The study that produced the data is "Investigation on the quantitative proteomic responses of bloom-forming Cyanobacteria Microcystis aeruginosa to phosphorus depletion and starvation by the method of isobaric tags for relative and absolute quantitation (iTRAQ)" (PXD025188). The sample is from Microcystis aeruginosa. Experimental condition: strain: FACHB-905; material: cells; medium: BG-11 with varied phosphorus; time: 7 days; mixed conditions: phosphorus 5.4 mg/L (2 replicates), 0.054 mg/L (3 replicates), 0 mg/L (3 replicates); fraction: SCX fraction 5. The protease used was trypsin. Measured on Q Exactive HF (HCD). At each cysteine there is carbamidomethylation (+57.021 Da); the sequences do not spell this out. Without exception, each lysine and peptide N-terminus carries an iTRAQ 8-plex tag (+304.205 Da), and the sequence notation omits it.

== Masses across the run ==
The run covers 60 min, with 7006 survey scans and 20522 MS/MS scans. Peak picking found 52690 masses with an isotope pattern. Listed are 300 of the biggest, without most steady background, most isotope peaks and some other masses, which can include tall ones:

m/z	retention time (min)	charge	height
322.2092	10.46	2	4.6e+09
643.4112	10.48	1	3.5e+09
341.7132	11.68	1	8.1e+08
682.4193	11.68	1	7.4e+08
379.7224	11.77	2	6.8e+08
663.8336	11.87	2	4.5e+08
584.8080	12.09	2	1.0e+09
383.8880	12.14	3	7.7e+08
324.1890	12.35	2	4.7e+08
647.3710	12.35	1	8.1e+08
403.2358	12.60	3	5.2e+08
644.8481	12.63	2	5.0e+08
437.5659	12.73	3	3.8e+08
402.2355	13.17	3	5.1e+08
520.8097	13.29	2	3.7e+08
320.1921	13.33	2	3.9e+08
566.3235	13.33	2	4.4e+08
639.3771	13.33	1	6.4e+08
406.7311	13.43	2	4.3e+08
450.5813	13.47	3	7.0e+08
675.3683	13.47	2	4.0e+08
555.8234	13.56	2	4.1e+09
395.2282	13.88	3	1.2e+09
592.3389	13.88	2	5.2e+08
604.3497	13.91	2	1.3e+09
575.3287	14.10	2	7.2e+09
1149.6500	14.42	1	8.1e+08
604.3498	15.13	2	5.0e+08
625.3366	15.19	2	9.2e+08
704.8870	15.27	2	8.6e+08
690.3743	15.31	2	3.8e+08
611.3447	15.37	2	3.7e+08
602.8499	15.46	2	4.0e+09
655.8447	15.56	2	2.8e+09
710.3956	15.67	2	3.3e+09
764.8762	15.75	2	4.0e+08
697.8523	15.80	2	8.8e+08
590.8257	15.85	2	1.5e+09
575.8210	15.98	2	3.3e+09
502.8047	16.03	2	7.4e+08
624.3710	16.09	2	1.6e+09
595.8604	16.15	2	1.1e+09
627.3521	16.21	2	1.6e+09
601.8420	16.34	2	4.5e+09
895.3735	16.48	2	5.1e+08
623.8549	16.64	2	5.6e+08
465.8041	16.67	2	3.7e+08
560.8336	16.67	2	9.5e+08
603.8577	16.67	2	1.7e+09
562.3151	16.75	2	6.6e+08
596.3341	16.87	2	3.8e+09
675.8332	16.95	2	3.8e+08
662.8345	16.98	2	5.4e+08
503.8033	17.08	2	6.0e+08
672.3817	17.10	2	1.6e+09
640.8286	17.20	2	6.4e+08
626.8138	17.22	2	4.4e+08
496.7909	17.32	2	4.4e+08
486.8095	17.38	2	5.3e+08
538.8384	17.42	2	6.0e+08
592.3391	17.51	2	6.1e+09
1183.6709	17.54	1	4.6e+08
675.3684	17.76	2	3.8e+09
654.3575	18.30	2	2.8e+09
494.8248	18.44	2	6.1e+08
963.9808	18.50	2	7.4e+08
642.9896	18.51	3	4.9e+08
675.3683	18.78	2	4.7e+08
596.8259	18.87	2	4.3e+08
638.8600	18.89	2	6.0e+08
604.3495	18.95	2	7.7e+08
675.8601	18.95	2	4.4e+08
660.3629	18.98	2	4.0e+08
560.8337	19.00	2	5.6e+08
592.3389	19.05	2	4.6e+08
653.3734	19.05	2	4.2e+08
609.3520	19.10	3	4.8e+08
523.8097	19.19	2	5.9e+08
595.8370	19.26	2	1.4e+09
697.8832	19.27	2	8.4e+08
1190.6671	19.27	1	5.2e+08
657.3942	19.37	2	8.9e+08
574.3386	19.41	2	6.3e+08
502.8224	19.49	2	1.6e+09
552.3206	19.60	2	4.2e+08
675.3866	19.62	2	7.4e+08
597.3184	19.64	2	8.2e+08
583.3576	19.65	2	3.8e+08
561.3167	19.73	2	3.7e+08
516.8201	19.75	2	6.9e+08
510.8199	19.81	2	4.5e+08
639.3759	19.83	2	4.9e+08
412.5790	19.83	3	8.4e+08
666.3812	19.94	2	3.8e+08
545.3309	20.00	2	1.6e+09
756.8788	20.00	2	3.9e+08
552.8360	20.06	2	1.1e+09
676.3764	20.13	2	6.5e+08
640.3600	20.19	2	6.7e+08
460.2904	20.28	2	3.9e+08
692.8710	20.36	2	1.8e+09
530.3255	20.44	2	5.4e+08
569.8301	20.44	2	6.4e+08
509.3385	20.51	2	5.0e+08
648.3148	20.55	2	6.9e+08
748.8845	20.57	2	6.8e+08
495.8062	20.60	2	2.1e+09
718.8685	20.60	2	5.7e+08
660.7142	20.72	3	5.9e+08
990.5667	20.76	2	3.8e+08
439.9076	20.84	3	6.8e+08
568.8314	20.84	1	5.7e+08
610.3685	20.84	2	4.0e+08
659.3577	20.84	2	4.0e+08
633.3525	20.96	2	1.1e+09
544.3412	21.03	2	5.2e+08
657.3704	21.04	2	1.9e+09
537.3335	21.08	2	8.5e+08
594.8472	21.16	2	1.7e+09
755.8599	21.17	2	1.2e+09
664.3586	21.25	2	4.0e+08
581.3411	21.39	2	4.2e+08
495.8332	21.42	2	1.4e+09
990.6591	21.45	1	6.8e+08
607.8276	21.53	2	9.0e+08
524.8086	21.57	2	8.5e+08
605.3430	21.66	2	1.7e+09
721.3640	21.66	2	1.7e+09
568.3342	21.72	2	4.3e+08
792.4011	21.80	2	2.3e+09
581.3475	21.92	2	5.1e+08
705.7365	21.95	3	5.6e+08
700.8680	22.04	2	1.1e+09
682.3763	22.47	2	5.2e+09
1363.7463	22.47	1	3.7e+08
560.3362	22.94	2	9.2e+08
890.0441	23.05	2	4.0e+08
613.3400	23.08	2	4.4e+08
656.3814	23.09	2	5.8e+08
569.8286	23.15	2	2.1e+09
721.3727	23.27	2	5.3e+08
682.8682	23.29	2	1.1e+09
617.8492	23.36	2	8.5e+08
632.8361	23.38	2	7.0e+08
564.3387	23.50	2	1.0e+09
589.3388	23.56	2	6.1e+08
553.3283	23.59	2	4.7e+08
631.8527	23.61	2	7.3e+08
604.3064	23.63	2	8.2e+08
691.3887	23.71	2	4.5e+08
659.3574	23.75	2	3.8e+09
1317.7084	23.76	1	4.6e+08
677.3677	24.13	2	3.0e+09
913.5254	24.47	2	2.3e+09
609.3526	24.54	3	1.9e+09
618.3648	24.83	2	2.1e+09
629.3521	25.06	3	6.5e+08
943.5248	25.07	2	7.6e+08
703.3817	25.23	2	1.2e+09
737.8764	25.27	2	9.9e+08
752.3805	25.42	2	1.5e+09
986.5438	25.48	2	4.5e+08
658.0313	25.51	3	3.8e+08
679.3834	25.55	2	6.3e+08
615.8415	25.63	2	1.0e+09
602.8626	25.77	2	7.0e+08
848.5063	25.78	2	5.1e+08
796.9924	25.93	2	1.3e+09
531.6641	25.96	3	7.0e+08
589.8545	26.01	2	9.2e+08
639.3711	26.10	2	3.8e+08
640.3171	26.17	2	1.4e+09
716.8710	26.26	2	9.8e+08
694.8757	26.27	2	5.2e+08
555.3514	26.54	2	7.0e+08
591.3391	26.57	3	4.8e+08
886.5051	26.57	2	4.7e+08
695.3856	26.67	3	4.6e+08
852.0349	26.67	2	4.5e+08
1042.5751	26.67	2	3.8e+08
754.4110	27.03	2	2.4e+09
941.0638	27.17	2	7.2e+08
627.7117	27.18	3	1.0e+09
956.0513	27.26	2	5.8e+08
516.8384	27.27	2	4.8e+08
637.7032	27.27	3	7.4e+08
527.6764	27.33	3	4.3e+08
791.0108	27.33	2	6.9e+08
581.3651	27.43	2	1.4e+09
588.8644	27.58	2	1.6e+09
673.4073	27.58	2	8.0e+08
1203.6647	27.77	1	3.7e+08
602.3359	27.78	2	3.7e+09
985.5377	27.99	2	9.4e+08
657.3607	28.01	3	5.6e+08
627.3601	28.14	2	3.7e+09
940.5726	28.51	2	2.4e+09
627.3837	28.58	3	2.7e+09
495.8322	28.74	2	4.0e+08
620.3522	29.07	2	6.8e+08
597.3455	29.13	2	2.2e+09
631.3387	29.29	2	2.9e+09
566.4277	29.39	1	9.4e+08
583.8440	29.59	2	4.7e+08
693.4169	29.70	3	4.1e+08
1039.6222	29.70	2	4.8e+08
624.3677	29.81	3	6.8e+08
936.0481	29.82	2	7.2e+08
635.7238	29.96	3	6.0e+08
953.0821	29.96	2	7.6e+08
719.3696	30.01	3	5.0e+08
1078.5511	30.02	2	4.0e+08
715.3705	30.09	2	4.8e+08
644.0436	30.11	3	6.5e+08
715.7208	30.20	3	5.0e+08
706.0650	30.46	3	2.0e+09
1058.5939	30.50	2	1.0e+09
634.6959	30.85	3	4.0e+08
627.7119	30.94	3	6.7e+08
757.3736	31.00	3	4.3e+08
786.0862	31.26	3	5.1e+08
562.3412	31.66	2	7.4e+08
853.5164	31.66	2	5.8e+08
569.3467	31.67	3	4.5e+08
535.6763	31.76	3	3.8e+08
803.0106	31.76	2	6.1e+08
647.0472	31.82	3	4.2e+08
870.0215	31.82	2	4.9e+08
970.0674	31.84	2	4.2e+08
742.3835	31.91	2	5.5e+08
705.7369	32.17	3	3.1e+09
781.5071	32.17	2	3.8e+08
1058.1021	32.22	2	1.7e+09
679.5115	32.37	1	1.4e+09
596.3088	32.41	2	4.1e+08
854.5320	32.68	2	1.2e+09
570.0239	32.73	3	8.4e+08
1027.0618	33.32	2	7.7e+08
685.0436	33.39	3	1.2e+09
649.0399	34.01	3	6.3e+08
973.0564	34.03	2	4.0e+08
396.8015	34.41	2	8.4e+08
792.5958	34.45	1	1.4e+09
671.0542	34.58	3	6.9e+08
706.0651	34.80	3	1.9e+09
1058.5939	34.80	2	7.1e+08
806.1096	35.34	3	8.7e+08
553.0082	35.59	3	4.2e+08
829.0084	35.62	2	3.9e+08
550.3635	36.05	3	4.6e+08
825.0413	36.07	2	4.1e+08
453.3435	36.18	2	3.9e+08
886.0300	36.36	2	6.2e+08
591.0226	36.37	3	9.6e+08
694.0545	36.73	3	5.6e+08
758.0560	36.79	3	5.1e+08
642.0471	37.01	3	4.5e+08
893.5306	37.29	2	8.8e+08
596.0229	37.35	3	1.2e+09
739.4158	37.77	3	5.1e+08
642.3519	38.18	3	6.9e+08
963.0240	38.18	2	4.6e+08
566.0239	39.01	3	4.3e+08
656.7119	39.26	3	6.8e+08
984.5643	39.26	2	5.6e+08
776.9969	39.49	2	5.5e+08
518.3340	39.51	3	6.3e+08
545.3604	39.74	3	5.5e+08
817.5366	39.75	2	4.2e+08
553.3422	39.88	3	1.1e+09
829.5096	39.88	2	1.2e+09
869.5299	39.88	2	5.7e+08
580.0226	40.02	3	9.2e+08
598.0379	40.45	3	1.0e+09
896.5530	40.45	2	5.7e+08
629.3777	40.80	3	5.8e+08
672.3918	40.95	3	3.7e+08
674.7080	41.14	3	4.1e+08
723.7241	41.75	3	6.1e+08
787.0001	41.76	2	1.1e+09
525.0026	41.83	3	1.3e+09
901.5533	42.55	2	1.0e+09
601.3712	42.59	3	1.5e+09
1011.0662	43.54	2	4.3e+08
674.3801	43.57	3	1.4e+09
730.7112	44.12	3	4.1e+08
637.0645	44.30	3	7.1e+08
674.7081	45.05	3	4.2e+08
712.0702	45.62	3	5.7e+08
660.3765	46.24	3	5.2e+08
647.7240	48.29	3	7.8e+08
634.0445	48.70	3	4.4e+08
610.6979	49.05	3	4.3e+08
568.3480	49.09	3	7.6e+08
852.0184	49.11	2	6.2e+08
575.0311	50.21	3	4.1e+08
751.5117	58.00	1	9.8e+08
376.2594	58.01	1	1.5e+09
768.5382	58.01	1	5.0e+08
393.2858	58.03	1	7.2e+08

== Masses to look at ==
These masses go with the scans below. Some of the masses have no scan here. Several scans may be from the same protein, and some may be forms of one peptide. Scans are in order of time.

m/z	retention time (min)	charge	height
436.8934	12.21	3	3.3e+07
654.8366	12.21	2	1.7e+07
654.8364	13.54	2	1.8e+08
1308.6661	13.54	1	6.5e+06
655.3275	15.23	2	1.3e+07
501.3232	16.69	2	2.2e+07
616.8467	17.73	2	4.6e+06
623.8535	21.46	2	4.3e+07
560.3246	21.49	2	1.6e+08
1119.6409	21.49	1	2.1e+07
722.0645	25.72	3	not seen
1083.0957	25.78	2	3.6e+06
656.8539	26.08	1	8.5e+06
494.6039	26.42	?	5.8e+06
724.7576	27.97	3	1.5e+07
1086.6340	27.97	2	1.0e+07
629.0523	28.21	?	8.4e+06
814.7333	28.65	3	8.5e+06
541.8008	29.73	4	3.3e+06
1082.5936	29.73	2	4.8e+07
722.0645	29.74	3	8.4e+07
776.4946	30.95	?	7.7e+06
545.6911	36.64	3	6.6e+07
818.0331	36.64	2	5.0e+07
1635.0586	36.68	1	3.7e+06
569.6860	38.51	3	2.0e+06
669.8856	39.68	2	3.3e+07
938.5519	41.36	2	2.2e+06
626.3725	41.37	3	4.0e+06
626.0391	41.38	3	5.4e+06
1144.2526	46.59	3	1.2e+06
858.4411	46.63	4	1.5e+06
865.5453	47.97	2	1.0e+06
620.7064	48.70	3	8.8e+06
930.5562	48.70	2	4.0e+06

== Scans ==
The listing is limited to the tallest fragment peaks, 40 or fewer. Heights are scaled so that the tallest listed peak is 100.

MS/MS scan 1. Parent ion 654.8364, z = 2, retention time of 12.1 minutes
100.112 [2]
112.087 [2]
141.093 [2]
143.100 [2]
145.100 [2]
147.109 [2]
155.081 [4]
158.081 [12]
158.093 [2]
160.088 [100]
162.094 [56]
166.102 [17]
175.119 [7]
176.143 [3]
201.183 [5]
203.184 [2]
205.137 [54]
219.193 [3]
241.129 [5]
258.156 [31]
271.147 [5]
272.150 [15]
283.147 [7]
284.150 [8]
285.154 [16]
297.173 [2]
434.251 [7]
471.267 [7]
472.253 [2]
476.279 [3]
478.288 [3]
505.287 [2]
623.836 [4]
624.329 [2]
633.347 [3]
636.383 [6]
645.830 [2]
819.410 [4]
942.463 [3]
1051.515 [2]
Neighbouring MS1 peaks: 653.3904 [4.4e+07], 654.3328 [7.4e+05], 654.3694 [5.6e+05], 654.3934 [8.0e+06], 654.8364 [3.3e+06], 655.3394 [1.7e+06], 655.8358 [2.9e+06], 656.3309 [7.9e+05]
Labelled peaks: 175.119 y1 +R | 434.251 b1 +E | 505.287 b2 +A | 633.347 b3 +Q | 819.410 b5 +AD | 158.093 y1-NH3 | 258.156 y2-H2O | 472.253 y4-H2O | 645.830 precursor-H2O++ | 112.087 imm(R-NH3)
Putative peptide: EAQADVDTR, fairly confident
From: Pyruvate-flavodoxin oxidoreductase (MAE_38140, B0JPR2)

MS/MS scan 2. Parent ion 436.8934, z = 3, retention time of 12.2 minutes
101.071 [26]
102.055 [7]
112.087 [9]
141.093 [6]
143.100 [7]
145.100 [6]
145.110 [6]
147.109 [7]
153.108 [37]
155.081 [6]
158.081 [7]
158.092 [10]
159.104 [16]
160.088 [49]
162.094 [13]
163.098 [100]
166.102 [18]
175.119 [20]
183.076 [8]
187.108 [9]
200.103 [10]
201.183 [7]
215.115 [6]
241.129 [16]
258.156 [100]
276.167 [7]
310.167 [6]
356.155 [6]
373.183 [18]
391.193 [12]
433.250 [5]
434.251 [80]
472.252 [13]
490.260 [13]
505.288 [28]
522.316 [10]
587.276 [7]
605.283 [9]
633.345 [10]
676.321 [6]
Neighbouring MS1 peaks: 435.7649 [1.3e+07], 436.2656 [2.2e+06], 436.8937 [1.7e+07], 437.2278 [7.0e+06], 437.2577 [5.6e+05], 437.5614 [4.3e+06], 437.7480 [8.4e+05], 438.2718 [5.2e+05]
Same neutral mass as scan 1, in a different charge state and at about the same time. Shared peaks include that scan's b1, b2, b3 and y1.
Labelled peaks: 175.119 y1 +R | 276.167 y2 +T | 391.193 y3 +D | 490.260 y4 +V | 605.283 y5 +D | 676.321 y6 +A | 434.251 b1 +E | 505.288 b2 +A | 633.345 b3 +Q | 158.092 y1-NH3 | 258.156 y2-H2O | 373.183 y3-H2O | 472.252 y4-H2O | 587.276 y5-H2O | 200.103 int(AQ) | 101.071 imm(Q) | 102.055 imm(E) | 112.087 imm(R-NH3)
Putative peptide: EAQADVDTR, confident
From: Pyruvate-flavodoxin oxidoreductase (MAE_38140, B0JPR2)

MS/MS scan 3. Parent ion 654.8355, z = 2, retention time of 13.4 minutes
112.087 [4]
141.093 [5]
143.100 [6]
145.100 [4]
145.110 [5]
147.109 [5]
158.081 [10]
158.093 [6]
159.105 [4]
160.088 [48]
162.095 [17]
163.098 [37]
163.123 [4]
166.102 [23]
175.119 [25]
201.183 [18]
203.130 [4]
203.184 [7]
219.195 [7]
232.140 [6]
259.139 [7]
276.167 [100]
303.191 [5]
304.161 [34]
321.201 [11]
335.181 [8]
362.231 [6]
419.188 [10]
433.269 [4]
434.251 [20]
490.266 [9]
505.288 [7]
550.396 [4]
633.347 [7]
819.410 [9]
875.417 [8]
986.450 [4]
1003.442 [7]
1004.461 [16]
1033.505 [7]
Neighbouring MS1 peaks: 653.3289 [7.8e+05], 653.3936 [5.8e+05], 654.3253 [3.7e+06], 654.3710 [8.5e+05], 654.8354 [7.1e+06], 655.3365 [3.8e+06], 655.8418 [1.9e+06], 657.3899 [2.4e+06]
The same precursor as scan 1. Shared peaks include that scan's b1, b2, b3, b5 and y1.
Labelled peaks: 175.119 y1 +R | 276.167 y2 +T | 490.266 y4 +VD | 875.417 y8 | 434.251 b1 +E | 505.288 b2 +A | 633.347 b3 +Q | 819.410 b5 +AD | 1033.505 b7 +VD | 158.093 y1-NH3 | 259.139 y2-NH3 | 112.087 imm(R-NH3)
Putative peptide: EAQADVDTR, confident
From: Pyruvate-flavodoxin oxidoreductase (MAE_38140, B0JPR2)

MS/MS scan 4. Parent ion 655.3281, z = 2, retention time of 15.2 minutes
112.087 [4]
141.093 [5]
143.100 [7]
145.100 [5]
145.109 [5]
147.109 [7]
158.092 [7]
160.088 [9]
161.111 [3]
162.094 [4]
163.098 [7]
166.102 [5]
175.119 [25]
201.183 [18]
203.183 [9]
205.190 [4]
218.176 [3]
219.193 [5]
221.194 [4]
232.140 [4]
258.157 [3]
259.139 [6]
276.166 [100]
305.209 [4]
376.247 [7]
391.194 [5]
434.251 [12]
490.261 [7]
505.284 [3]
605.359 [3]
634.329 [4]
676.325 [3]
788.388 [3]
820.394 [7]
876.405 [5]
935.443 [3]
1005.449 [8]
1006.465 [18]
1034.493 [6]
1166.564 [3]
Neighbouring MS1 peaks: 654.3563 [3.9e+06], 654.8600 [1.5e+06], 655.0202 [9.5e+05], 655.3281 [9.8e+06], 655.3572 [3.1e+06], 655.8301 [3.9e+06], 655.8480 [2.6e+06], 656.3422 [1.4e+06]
Against scan 2, this peptide measures about 0.98 Da heavier. Recurring here: that scan's b1, y1, y2, y3, y4 and y6. Shifted by that mass: scan 2's b3 to 634.329.
Labelled peaks: 175.119 y1 +R | 276.166 y2 +T | 391.194 y3 +D | 490.261 y4 +V | 676.325 y6 +AD | 876.405 y8 +AQ(deam) | 434.251 b1 +E | 634.329 b3 +AQ(deam) | 820.394 b5 +AD | 1034.493 b7 +VD | 158.092 y1-NH3 | 258.157 y2-H2O | 259.139 y2-NH3 | 112.087 imm(R-NH3)
Putative peptide: EAQ(deam)ADVDTR, confident
From: Pyruvate-flavodoxin oxidoreductase (MAE_38140, B0JPR2)

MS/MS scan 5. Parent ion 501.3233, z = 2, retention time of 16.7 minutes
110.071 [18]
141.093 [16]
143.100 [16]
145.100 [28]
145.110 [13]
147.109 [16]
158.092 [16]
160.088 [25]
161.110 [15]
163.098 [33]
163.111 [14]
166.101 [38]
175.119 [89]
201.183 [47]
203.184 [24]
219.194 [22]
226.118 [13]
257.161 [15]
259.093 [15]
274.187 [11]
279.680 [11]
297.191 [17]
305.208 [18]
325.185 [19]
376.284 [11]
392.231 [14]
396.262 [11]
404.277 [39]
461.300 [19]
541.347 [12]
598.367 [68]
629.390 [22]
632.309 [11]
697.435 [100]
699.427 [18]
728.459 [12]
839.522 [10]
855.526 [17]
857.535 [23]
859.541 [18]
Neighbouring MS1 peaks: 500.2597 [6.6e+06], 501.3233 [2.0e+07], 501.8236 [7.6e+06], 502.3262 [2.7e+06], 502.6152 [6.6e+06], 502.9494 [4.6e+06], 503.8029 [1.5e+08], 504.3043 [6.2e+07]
Labelled peaks: 175.119 y1 +R | 274.187 y2 +V | 541.347 y5 +PAV | 598.367 y6 +G | 404.277 b1 +V | 461.300 b2 +G | 629.390 b4 +PA | 728.459 b5 +V | 158.092 y1-NH3 | 257.161 y2-NH3 | 376.284 a1 | 226.118 int(GPA) | 325.185 int(GPAV)
Putative peptide: VGPAVVR, confident
From: Serine protease (htrA, B0JKT4)

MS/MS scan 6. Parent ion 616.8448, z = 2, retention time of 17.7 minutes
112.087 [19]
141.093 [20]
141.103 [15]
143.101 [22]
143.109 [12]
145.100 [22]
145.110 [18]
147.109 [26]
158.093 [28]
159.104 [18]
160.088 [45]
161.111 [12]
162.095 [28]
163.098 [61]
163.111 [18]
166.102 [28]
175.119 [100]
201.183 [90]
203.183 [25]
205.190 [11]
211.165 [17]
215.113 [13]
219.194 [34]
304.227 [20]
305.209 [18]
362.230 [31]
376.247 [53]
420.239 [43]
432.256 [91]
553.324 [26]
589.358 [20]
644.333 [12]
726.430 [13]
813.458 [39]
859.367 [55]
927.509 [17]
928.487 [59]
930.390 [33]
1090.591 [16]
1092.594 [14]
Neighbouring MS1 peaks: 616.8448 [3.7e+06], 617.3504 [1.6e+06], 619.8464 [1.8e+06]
Labelled peaks: 175.119 y1 +R | 726.430 y8 | 813.458 y9 +S | 420.239 b1 +D | 158.093 y1-NH3 | 112.087 imm(R-NH3)
Putative peptide: DSPAAAAGLR, fairly confident
From: Serine protease (htrA, B0JKT4)

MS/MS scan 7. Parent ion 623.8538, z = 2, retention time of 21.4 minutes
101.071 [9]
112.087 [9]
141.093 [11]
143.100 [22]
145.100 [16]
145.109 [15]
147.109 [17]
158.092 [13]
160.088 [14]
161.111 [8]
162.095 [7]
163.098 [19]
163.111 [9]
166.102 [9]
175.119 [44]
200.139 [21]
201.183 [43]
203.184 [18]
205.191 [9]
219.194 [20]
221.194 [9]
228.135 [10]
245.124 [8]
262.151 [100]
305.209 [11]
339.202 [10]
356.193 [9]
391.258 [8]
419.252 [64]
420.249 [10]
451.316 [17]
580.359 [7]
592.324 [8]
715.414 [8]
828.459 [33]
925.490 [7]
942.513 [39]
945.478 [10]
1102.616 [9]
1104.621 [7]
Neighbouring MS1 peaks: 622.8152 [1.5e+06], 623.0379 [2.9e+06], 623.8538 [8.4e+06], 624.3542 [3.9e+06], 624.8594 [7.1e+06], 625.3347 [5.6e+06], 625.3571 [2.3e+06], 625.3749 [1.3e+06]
Labelled peaks: 175.119 y1 +R | 262.151 y2 +S | 828.459 y7 | 419.252 b1 +N | 158.092 y1-NH3 | 245.124 y2-NH3 | 391.258 a1 | 339.202 int(PLQ) | 101.071 imm(Q) | 112.087 imm(R-NH3)
Putative peptide: NPLQLDSR, fairly confident
From: Pyruvate-flavodoxin oxidoreductase (MAE_38140, B0JPR2)

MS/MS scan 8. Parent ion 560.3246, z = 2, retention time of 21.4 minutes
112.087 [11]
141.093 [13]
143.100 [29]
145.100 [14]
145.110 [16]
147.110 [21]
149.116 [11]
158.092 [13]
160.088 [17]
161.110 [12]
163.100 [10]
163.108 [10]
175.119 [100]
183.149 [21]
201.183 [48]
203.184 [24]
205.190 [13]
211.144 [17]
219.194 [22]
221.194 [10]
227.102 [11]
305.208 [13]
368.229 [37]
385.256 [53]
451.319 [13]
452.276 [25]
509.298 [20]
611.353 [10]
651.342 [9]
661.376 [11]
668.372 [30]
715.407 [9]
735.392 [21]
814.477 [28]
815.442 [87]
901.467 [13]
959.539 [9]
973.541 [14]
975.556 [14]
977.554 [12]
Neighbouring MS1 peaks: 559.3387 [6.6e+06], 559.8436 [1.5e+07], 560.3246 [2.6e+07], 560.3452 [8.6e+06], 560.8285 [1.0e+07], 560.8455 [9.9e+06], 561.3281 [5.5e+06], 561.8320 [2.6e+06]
Labelled peaks: 175.119 y1 +R | 385.256 y3 +PI | 611.353 y5 +PE | 668.372 y6 +G | 452.276 b1 +F | 509.298 b2 +G | 735.392 b4 +PE | 158.092 y1-NH3 | 368.229 y3-NH3 | 651.342 y6-NH3 | 112.087 imm(R-NH3)
Putative peptide: FGPEPIR, fairly confident
From: Pyruvate-flavodoxin oxidoreductase (MAE_38140, B0JPR2)

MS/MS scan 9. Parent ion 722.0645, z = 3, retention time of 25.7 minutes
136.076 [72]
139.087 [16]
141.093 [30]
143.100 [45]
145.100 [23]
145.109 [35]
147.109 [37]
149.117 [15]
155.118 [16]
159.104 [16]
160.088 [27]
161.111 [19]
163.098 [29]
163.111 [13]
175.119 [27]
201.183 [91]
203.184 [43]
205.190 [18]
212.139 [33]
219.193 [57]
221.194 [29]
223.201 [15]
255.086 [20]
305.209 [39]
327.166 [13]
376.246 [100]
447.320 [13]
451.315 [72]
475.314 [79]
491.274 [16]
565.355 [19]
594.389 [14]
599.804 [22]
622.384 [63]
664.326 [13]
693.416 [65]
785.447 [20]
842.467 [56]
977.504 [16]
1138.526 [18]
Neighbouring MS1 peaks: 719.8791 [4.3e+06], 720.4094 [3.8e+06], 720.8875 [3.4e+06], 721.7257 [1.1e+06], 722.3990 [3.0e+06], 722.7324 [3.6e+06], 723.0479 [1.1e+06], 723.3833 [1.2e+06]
Labelled peaks: 451.315 y1 +K | 565.355 y2 +N | 693.416 y4 +GA | 376.246 b1 +A | 475.314 b2 +V | 622.384 b3 +F | 785.447 b4 +Y | 842.467 b5 +G | 447.320 a2 | 594.389 a3 | 136.076 imm(Y) | 305.209 cleaved tag
Putative peptide: AVFYGLGSDGTVGANK, confident
From: Pyruvate-flavodoxin oxidoreductase (MAE_38140, B0JPR2)

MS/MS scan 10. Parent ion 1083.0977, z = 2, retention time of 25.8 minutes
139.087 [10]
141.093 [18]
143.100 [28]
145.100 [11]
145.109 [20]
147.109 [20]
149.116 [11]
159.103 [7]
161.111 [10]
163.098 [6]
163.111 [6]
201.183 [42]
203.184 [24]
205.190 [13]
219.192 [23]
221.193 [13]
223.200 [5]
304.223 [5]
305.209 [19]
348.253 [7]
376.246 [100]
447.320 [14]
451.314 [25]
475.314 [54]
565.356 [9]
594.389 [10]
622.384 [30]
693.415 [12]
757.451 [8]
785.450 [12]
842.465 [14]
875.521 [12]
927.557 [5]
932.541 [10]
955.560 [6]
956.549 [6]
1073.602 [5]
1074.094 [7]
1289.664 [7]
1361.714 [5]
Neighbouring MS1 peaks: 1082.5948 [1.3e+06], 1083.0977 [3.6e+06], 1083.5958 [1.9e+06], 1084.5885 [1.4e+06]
Labelled peaks: 451.314 y1 +K | 565.356 y2 +N | 693.415 y4 +GA | 376.246 b1 +A | 475.314 b2 +V | 622.384 b3 +F | 785.450 b4 +Y | 842.465 b5 +G | 875.521 y6-H2O | 932.541 y7-H2O | 1361.714 y12-H2O | 348.253 a1 | 447.320 a2 | 594.389 a3 | 757.451 a4 | 305.209 cleaved tag
Putative peptide: AVFYGLGSDGTVGANK isolated at M+1, confident
From: Pyruvate-flavodoxin oxidoreductase (MAE_38140, B0JPR2)

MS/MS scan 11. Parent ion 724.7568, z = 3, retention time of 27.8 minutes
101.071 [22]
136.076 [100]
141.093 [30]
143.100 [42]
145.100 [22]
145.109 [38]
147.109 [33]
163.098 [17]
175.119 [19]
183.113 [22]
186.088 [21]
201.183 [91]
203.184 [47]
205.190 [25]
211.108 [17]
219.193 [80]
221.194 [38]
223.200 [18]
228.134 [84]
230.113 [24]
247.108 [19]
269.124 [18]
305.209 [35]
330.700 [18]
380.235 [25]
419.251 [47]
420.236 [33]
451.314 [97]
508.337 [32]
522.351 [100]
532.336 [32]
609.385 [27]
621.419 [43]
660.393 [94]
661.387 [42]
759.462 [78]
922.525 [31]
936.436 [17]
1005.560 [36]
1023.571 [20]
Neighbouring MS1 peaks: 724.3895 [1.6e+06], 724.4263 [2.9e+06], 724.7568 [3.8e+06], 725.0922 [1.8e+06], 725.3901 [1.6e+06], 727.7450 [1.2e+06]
Labelled peaks: 451.314 y1 +K | 522.351 y2 +A | 621.419 y3 +V | 419.251 b1 +N | 532.336 b2 +L | 660.393 b3 +Q | 759.462 b4 +V | 922.525 b5 +Y | 1023.571 b6 +T | 1005.560 b6-H2O | 186.088 int(NA) | 228.134 int(QV) | 230.113 int(TQ) | 101.071 imm(Q) | 136.076 imm(Y) | 305.209 cleaved tag
Putative peptide: NLQVYTINATQVAK isolated at M+1, fairly confident or NLQVYTIN(deam)ATQVAK, doubtful
Either deamidation, or the instrument picked a heavier isotope.
From: Pyruvate-flavodoxin oxidoreductase (MAE_38140, B0JPR2)

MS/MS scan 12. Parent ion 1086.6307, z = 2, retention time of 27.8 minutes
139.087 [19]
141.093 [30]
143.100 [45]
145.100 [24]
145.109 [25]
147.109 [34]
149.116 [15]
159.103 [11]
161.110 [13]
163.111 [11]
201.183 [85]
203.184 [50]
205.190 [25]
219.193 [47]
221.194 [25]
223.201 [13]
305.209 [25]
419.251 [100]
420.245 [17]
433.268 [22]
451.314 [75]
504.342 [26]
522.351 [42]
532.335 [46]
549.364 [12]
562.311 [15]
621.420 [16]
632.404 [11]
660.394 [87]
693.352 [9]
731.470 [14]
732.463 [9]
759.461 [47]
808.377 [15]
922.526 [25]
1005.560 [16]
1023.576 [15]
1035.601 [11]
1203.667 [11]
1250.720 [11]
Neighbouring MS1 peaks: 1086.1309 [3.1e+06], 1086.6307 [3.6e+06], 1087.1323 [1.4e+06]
Labelled peaks: 451.314 y1 +K | 522.351 y2 +A | 621.420 y3 +V | 1035.601 y7 | 419.251 b1 +N | 532.335 b2 +L | 660.394 b3 +Q | 759.461 b4 +V | 922.526 b5 +Y | 1023.576 b6 +T | 731.470 y4-H2O | 1005.560 b6-H2O | 504.342 a2 | 632.404 a3 | 305.209 cleaved tag
Putative peptide: NLQVYTINATQVAK isolated at M+1, fairly confident
From: Pyruvate-flavodoxin oxidoreductase (MAE_38140, B0JPR2)

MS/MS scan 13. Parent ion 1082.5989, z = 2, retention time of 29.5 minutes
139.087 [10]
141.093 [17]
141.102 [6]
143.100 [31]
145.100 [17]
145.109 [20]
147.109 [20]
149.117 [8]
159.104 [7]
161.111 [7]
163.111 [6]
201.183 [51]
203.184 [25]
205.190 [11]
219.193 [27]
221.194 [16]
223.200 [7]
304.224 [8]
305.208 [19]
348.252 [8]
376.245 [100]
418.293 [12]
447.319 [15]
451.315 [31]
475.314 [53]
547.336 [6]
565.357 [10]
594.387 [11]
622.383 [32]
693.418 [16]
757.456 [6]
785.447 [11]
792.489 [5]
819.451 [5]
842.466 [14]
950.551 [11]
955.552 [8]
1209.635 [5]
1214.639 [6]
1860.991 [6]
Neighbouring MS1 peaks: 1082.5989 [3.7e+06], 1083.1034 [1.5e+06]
Same neutral mass as scan 9, at another charge, but 4 min later. Recurring here: scan 9's b1, b2, b3, b4, b5, y1, y2 and y4.
Labelled peaks: 451.315 y1 +K | 565.357 y2 +N | 693.418 y4 +GA | 792.489 y5 +V | 950.551 y7 +GT | 1209.635 y10 +GSD | 376.245 b1 +A | 475.314 b2 +V | 622.383 b3 +F | 785.447 b4 +Y | 842.466 b5 +G | 955.552 b6 +L | 1214.639 b9 +GSD | 348.252 a1 | 447.319 a2 | 594.387 a3 | 757.456 a4 | 305.208 cleaved tag
Putative peptide: AVFYGLGSDGTVGANK, confident
From: Pyruvate-flavodoxin oxidoreductase (MAE_38140, B0JPR2)

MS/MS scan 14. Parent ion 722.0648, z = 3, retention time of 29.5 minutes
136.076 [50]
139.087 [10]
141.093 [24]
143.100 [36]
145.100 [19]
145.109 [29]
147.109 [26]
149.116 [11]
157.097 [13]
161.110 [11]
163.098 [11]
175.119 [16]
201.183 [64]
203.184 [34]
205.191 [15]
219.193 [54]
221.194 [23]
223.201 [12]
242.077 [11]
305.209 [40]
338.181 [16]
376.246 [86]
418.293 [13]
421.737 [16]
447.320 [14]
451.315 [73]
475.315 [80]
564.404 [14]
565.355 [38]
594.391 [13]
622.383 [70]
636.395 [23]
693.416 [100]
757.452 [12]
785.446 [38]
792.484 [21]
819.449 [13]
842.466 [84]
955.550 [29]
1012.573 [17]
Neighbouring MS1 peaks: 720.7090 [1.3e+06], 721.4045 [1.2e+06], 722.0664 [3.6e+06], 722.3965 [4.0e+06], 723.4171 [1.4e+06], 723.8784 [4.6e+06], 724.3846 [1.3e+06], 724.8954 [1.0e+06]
Same precursor as scan 9, but 4 min later. Shared peaks include scan 9's b1, b2, b3, b4, b5, y1, y2 and y4.
Labelled peaks: 451.315 y1 +K | 565.355 y2 +N | 636.395 y3 +A | 693.416 y4 +G | 792.484 y5 +V | 376.246 b1 +A | 475.315 b2 +V | 622.383 b3 +F | 785.446 b4 +Y | 842.466 b5 +G | 955.550 b6 +L | 1012.573 b7 +G | 447.320 a2 | 594.391 a3 | 757.452 a4 | 157.097 int(VG) | 136.076 imm(Y) | 305.209 cleaved tag
Putative peptide: AVFYGLGSDGTVGANK, confident
From: Pyruvate-flavodoxin oxidoreductase (MAE_38140, B0JPR2)

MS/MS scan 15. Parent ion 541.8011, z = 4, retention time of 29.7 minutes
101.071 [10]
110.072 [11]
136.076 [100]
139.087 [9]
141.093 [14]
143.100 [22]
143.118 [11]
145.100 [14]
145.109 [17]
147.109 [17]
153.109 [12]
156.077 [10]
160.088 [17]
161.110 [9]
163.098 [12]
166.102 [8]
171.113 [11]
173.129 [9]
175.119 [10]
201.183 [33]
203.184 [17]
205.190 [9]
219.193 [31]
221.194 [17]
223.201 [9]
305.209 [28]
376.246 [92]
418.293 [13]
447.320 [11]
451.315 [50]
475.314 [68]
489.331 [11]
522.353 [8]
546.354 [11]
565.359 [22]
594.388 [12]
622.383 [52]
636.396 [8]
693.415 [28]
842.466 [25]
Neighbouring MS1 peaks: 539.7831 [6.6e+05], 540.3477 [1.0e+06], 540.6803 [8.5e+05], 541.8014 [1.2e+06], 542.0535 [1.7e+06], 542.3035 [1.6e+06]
Same neutral mass as scan 14, at another charge and at about the same time. Shared peaks include scan 14's b1, b2, b3, b5, y1, y2, y3 and y4.
Labelled peaks: 451.315 y1 +K | 565.359 y2 +N | 636.396 y3 +A | 693.415 y4 +G | 376.246 b1 +A | 475.314 b2 +V | 622.383 b3 +F | 842.466 b5 +YG | 447.320 a2 | 594.388 a3 | 143.118 int(GL-CO) | 171.113 int(GL) | 136.076 imm(Y) | 305.209 cleaved tag
Putative peptide: AVFYGLGSDGTVGANK, confident
From: Pyruvate-flavodoxin oxidoreductase (MAE_38140, B0JPR2)

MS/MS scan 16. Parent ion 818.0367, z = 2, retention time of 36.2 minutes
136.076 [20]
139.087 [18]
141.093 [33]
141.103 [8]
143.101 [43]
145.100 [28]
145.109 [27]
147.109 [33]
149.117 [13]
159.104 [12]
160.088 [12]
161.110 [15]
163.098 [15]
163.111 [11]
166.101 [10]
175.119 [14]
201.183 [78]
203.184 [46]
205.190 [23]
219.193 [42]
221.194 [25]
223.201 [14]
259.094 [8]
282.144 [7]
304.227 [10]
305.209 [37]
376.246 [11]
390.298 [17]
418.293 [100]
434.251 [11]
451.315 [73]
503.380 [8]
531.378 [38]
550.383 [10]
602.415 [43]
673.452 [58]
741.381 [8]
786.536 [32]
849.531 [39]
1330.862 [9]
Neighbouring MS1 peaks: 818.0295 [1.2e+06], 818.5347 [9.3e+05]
Labelled peaks: 451.315 y1 +K | 550.383 y2 +V | 849.531 y5 +PTT | 418.293 b1 +L | 531.378 b2 +L | 602.415 b3 +A | 673.452 b4 +A | 786.536 b5 +L | 390.298 a1 | 503.380 a2 | 305.209 cleaved tag
Putative peptide: LLAALPTTVK, confident
From: Pyruvate-flavodoxin oxidoreductase (MAE_38140, B0JPR2)

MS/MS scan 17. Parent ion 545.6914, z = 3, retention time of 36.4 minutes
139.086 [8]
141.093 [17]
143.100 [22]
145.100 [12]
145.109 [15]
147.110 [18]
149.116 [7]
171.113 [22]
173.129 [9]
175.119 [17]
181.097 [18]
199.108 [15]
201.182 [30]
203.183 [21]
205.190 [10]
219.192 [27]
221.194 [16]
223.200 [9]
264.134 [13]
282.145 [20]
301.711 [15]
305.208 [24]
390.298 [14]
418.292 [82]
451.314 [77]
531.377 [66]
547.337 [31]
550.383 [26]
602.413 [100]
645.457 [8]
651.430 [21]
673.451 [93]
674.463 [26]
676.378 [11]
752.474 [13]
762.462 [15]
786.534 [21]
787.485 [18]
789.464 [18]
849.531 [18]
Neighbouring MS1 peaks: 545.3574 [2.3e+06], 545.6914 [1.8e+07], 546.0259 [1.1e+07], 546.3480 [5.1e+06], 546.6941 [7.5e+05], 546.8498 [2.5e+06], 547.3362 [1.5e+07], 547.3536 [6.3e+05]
Same neutral mass as scan 16, at another charge and at about the same time. Shared peaks include that scan's b1, b2, b3, b4, b5, y1, y2 and y5.
Labelled peaks: 451.314 y1 +K | 550.383 y2 +V | 651.430 y3 +T | 752.474 y4 +T | 849.531 y5 +P | 418.292 b1 +L | 531.377 b2 +L | 602.413 b3 +A | 673.451 b4 +A | 786.534 b5 +L | 390.298 a1 | 645.457 a4 | 171.113 int(PT-CO) | 181.097 int(PT-H2O) | 199.108 int(PT) | 305.208 cleaved tag
Putative peptide: LLAALPTTVK, confident
From: Pyruvate-flavodoxin oxidoreductase (MAE_38140, B0JPR2)

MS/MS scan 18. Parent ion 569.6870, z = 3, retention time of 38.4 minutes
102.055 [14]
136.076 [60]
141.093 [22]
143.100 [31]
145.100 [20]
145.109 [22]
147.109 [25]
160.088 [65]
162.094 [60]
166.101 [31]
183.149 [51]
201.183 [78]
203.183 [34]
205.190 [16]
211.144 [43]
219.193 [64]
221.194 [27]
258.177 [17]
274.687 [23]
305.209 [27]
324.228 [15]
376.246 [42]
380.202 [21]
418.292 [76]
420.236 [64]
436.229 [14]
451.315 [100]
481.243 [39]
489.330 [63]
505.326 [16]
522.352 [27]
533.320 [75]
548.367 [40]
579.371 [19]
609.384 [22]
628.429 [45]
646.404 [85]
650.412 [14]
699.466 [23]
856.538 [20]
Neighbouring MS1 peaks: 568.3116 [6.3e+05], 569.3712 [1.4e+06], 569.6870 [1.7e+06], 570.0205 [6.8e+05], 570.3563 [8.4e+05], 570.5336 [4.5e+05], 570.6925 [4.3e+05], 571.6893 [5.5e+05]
Labelled peaks: 451.315 y1 +K | 522.352 y2 +A | 609.384 y3 +S | 420.236 b1 +D | 533.320 b2 +L | 646.404 b3 +I | 856.538 b5 +PL | 505.326 a2 | 324.228 int(LIP) | 102.055 imm(E) | 305.209 cleaved tag
Putative peptide: DLIPLLESAK, confident
From: Metallophosphoesterase (MAE_13450, B0JTX9)

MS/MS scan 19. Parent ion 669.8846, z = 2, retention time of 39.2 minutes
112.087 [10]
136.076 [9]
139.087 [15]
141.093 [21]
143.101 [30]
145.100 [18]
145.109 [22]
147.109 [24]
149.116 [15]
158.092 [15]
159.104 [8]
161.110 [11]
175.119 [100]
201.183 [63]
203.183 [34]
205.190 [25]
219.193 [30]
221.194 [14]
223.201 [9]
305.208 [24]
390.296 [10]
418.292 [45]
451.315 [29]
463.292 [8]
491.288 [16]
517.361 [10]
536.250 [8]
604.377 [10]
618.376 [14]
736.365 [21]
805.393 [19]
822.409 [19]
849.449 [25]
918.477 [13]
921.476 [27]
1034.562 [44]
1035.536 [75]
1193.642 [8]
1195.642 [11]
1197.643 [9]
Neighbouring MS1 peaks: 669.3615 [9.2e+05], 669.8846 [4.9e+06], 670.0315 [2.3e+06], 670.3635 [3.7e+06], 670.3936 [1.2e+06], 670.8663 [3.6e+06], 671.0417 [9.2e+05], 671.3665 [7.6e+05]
Labelled peaks: 175.119 y1 +R | 822.409 y7 | 921.476 y8 +V | 418.292 b1 +L | 517.361 b2 +V | 158.092 y1-NH3 | 805.393 y7-NH3 | 390.296 a1 | 112.087 imm(R-NH3)
Putative peptide: LVSQLFGDR, fairly confident
From: Pyruvate-flavodoxin oxidoreductase (MAE_38140, B0JPR2)

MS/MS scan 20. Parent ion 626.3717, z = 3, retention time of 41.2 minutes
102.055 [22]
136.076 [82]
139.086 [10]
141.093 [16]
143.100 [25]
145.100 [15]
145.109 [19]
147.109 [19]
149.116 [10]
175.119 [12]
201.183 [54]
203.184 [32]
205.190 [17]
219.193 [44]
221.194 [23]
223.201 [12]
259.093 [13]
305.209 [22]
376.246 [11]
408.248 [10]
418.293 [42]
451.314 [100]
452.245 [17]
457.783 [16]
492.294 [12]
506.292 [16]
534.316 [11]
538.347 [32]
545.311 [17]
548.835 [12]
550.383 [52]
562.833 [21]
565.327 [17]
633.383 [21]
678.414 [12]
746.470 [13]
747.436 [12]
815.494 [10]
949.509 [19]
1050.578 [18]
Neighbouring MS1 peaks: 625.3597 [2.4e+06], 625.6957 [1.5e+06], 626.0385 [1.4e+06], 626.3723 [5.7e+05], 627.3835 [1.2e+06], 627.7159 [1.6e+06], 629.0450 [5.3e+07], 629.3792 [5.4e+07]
Labelled peaks: 451.314 y1 +K | 550.383 y2 +V | 452.245 b1 +M(ox) | 565.327 b2 +L | 678.414 b3 +L | 1050.578 b7 | 747.436 b4-H2O | 136.076 imm(Y) | 305.209 cleaved tag
Putative peptide: M(ox)LLSVADYLVK isolated at M+1, confident
From: Pyruvate-flavodoxin oxidoreductase (MAE_38140, B0JPR2)

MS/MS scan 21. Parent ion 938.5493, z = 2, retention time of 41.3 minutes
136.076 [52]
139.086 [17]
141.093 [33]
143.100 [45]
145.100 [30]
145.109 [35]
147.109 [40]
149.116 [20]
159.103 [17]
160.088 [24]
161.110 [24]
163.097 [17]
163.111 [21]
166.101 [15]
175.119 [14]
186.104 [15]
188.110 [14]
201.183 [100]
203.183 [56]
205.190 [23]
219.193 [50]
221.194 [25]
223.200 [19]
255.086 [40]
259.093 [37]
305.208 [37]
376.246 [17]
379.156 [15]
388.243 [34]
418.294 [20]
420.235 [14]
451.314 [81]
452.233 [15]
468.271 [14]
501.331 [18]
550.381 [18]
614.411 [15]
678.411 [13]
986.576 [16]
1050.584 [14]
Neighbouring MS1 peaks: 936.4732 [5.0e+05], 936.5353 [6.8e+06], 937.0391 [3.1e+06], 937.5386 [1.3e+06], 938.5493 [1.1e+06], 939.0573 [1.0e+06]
Labelled peaks: 451.314 y1 +K | 550.381 y2 +V | 678.411 b3 +M(ox)LL | 1050.584 b7 | 501.331 b2-CH4SO | 986.576 b7-CH4SO | 136.076 imm(Y)
Putative peptide: M(ox)LLSVADYLVK, fairly confident
From: Pyruvate-flavodoxin oxidoreductase (MAE_38140, B0JPR2)

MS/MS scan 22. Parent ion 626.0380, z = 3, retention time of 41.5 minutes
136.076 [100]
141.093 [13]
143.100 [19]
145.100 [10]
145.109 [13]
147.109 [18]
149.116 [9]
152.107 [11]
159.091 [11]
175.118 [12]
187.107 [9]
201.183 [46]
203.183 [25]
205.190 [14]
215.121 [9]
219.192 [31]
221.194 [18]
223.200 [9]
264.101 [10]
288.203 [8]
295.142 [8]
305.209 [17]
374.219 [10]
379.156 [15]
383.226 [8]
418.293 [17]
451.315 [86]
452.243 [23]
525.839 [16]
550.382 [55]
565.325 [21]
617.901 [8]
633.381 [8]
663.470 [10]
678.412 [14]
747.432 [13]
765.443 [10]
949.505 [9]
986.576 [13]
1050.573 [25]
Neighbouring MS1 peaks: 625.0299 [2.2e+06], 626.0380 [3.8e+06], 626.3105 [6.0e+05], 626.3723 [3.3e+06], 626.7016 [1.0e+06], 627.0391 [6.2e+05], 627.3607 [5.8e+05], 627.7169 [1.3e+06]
Same neutral mass as scan 21, in a different charge state and at about the same time. Shared peaks include that scan's b3, b7, y1 and y2.
Labelled peaks: 451.315 y1 +K | 550.382 y2 +V | 663.470 y3 +L | 452.243 b1 +M(ox) | 565.325 b2 +L | 678.412 b3 +L | 765.443 b4 +S | 1050.573 b7 +VAD | 747.432 b4-H2O | 986.576 b7-CH4SO | 187.107 int(SV) | 136.076 imm(Y) | 305.209 cleaved tag
Putative peptide: M(ox)LLSVADYLVK, confident
From: Pyruvate-flavodoxin oxidoreductase (MAE_38140, B0JPR2)

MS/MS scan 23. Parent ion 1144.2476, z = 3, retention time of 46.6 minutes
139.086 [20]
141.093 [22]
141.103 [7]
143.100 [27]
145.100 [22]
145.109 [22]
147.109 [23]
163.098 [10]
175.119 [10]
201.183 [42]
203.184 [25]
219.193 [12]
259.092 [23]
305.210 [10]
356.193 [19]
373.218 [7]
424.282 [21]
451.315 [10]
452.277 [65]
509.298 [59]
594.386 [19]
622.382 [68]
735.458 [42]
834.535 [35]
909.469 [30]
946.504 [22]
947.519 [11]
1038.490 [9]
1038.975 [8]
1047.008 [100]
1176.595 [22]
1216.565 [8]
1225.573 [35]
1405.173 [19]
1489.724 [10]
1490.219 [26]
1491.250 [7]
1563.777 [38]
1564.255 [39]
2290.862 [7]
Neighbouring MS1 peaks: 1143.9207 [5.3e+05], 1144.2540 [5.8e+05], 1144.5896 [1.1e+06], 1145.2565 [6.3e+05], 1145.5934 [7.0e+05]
Labelled peaks: 175.119 y1 +R | 373.218 y3 +PT | 946.504 y8 | 1176.595 y10 +TE | 909.469 y16++ | 1047.008 y18++ +CD | 1489.724 y27++ | 452.277 b1 +F | 509.298 b2 +G | 622.382 b3 +I | 735.458 b4 +I | 834.535 b5 +V | 356.193 y3-NH3 | 1038.490 y18-NH3++ | 1216.565 y22-NH3++ | 424.282 a1 | 594.386 a3 | 305.210 cleaved tag | 1490.219 y27++ iso1
Putative peptide: FGIIVFPGSN(deam)CDRDVATVTEGIFQQPTR isolated at M+1, fairly confident
From: Phosphoribosylformylglycinamidine synthase subunit PurQ (purL, B0JI16)

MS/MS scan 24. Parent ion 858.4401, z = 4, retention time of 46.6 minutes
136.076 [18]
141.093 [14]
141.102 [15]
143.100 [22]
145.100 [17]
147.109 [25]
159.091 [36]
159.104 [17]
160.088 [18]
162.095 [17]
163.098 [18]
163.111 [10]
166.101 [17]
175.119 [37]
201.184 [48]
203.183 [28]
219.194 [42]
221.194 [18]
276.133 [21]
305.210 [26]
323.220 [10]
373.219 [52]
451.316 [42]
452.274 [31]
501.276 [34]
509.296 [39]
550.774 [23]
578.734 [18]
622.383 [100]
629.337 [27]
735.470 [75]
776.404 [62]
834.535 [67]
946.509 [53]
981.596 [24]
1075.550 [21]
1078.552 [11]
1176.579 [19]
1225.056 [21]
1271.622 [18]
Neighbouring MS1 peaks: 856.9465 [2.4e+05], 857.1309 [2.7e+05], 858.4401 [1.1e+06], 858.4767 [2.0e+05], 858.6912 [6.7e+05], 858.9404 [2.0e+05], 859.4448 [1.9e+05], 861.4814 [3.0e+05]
Labelled peaks: 175.119 y1 +R | 373.219 y3 +PT | 501.276 y4 +Q | 629.337 y5 +Q | 776.404 y6 +F | 946.509 y8 +GI | 1075.550 y9 +E | 1176.579 y10 +T | 1225.056 y22++ | 452.274 b1 +F | 509.296 b2 +G | 622.383 b3 +I | 735.470 b4 +I | 834.535 b5 +V | 981.596 b6 +F | 276.133 int(FQ) | 305.210 cleaved tag
Putative peptide: FGIIVFPGSN(deam)CDRDVATVTEGIFQQPTR isolated at M+1, fairly confident
From: Phosphoribosylformylglycinamidine synthase subunit PurQ (purL, B0JI16)

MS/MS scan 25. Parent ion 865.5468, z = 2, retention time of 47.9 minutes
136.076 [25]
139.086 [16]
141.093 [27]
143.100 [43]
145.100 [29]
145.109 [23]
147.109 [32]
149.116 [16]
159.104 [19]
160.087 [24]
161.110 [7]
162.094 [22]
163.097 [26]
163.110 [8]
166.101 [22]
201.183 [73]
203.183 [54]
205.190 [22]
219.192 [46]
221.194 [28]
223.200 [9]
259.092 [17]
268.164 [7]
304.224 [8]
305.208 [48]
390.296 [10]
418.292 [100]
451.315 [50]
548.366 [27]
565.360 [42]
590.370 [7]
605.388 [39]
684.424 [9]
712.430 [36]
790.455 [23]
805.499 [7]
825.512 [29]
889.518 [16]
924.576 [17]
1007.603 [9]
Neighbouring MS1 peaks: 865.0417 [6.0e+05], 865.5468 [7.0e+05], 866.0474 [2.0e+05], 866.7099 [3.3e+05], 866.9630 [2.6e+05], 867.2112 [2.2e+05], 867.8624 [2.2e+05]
Labelled peaks: 451.315 y1 +K | 548.366 y2 +P | 605.388 y3 +G | 805.499 y5 +TV | 418.292 b1 +L | 565.360 b2 +F | 712.430 b3 +F | 825.512 b4 +L | 924.576 b5 +V | 1007.603 b6-H2O | 390.296 a1 | 684.424 a3 | 305.208 cleaved tag
Putative peptide: LFFLVTVGPK isolated at M+1, confident
From: Protein-PII uridylyltransferase (MAE_55930, B0JHK3)

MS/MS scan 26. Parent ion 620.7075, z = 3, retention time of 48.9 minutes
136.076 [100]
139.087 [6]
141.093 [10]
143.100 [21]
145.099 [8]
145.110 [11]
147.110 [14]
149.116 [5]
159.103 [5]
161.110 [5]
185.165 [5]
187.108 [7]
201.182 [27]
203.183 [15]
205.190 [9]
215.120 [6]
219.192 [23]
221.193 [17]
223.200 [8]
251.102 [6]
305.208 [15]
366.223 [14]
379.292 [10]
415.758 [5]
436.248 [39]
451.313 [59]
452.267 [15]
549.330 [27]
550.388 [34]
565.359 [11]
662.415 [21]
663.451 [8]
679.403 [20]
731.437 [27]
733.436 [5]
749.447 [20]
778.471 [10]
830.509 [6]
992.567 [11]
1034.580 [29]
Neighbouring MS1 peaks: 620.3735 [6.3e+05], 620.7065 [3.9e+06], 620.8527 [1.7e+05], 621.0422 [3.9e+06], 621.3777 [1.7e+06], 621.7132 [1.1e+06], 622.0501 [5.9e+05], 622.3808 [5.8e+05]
Against scan 21, the neutral mass is about 15.98 Da lighter. Shared peaks include scan 21's y1 and y2. Moved by the same mass: scan 21's b3 to 662.415, b7 to 1034.580.
Labelled peaks: 451.313 y1 +K | 550.388 y2 +V | 436.248 b1 +M | 549.330 b2 +L | 662.415 b3 +L | 749.447 b4 +S | 1034.580 b7 +VAD | 731.437 b4-H2O | 830.509 b5-H2O | 187.108 int(SV) | 136.076 imm(Y) | 305.208 cleaved tag
Putative peptide: MLLSVADYLVK, confident
From: Pyruvate-flavodoxin oxidoreductase (MAE_38140, B0JPR2)

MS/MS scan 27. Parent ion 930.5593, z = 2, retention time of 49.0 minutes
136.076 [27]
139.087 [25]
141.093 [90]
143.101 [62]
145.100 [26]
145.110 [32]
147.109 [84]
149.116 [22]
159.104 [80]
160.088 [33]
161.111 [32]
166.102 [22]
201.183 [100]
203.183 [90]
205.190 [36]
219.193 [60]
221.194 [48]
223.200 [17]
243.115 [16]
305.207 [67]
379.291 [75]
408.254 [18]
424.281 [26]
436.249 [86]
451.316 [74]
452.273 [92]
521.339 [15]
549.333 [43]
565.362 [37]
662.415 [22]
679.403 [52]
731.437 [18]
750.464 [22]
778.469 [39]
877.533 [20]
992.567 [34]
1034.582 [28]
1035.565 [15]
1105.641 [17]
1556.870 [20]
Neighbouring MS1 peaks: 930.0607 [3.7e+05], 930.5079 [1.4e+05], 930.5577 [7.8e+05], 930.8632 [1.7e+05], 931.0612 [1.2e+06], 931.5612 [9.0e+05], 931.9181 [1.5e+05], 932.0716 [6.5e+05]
The same neutral mass as scan 26, in a different charge state and at about the same time. Recurring here: that scan's b1, b2, b3, b7 and y1.
Labelled peaks: 451.316 y1 +K | 436.249 b1 +M | 549.333 b2 +L | 662.415 b3 +L | 1034.582 b7 | 731.437 b4-H2O | 408.254 a1 | 521.339 a2 | 136.076 imm(Y)
Putative peptide: MLLSVADYLVK, confident
From: Pyruvate-flavodoxin oxidoreductase (MAE_38140, B0JPR2)

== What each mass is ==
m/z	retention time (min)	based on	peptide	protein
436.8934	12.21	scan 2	EAQADVDTR	Pyruvate-flavodoxin oxidoreductase (B0JPR2)
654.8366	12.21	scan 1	EAQADVDTR	Pyruvate-flavodoxin oxidoreductase (B0JPR2)
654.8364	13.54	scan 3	EAQADVDTR	Pyruvate-flavodoxin oxidoreductase (B0JPR2)
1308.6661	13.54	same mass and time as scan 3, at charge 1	EAQADVDTR	Pyruvate-flavodoxin oxidoreductase (B0JPR2)
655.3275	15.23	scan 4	EAQ(deam)ADVDTR	Pyruvate-flavodoxin oxidoreductase (B0JPR2)
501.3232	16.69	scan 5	VGPAVVR	htrA
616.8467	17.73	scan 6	DSPAAAAGLR	htrA
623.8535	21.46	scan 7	NPLQLDSR	Pyruvate-flavodoxin oxidoreductase (B0JPR2)
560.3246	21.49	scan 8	FGPEPIR	Pyruvate-flavodoxin oxidoreductase (B0JPR2)
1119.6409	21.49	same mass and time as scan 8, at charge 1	FGPEPIR	Pyruvate-flavodoxin oxidoreductase (B0JPR2)
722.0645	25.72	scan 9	AVFYGLGSDGTVGANK	Pyruvate-flavodoxin oxidoreductase (B0JPR2)
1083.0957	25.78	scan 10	AVFYGLGSDGTVGANK isolated at M+1	Pyruvate-flavodoxin oxidoreductase (B0JPR2)
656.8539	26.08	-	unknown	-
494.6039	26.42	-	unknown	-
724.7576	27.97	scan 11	NLQVYTINATQVAK isolated at M+1	Pyruvate-flavodoxin oxidoreductase (B0JPR2)
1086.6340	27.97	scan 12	NLQVYTINATQVAK isolated at M+1	Pyruvate-flavodoxin oxidoreductase (B0JPR2)
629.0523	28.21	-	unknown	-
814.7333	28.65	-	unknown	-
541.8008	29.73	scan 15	AVFYGLGSDGTVGANK	Pyruvate-flavodoxin oxidoreductase (B0JPR2)
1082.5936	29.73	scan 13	AVFYGLGSDGTVGANK	Pyruvate-flavodoxin oxidoreductase (B0JPR2)
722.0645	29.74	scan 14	AVFYGLGSDGTVGANK	Pyruvate-flavodoxin oxidoreductase (B0JPR2)
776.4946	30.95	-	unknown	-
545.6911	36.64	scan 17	LLAALPTTVK	Pyruvate-flavodoxin oxidoreductase (B0JPR2)
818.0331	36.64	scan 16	LLAALPTTVK	Pyruvate-flavodoxin oxidoreductase (B0JPR2)
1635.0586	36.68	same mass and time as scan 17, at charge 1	LLAALPTTVK	Pyruvate-flavodoxin oxidoreductase (B0JPR2)
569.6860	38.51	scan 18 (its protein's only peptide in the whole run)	DLIPLLESAK	Metallophosphoesterase (B0JTX9) (rests on one peptide)
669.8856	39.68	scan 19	LVSQLFGDR	Pyruvate-flavodoxin oxidoreductase (B0JPR2)
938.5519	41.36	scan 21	M(ox)LLSVADYLVK	Pyruvate-flavodoxin oxidoreductase (B0JPR2)
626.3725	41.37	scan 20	M(ox)LLSVADYLVK isolated at M+1	Pyruvate-flavodoxin oxidoreductase (B0JPR2)
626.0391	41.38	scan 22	M(ox)LLSVADYLVK	Pyruvate-flavodoxin oxidoreductase (B0JPR2)
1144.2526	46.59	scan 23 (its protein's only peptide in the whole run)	FGIIVFPGSN(deam)CDRDVATVTEGIFQQPTR isolated at M+1	purL (rests on one peptide)
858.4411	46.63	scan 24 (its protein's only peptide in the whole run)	FGIIVFPGSN(deam)CDRDVATVTEGIFQQPTR isolated at M+1	purL (rests on one peptide)
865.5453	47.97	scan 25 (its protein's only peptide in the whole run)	LFFLVTVGPK isolated at M+1	Protein-PII uridylyltransferase (B0JHK3) (rests on one peptide)
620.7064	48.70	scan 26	MLLSVADYLVK	Pyruvate-flavodoxin oxidoreductase (B0JPR2)
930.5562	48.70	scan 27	MLLSVADYLVK	Pyruvate-flavodoxin oxidoreductase (B0JPR2)

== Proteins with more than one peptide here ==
- Scans 1, 2, 3, 4, 7, 8, 9, 10, 11, 12, 13, 14, 15, 16, 17, 19, 20, 21, 22, 26 and 27: 8 peptides of Pyruvate-flavodoxin oxidoreductase (MAE_38140, B0JPR2). These scans cover residues 314-323, 422-437, 472-478, 539-552, 833-841, 955-965, 1120-1127 and 1160-1168 of its 1184 residues.
- Scans 5 and 6: 2 peptides of Serine protease (htrA, B0JKT4). These scans cover residues 95-101 and 359-368 of its 426 residues.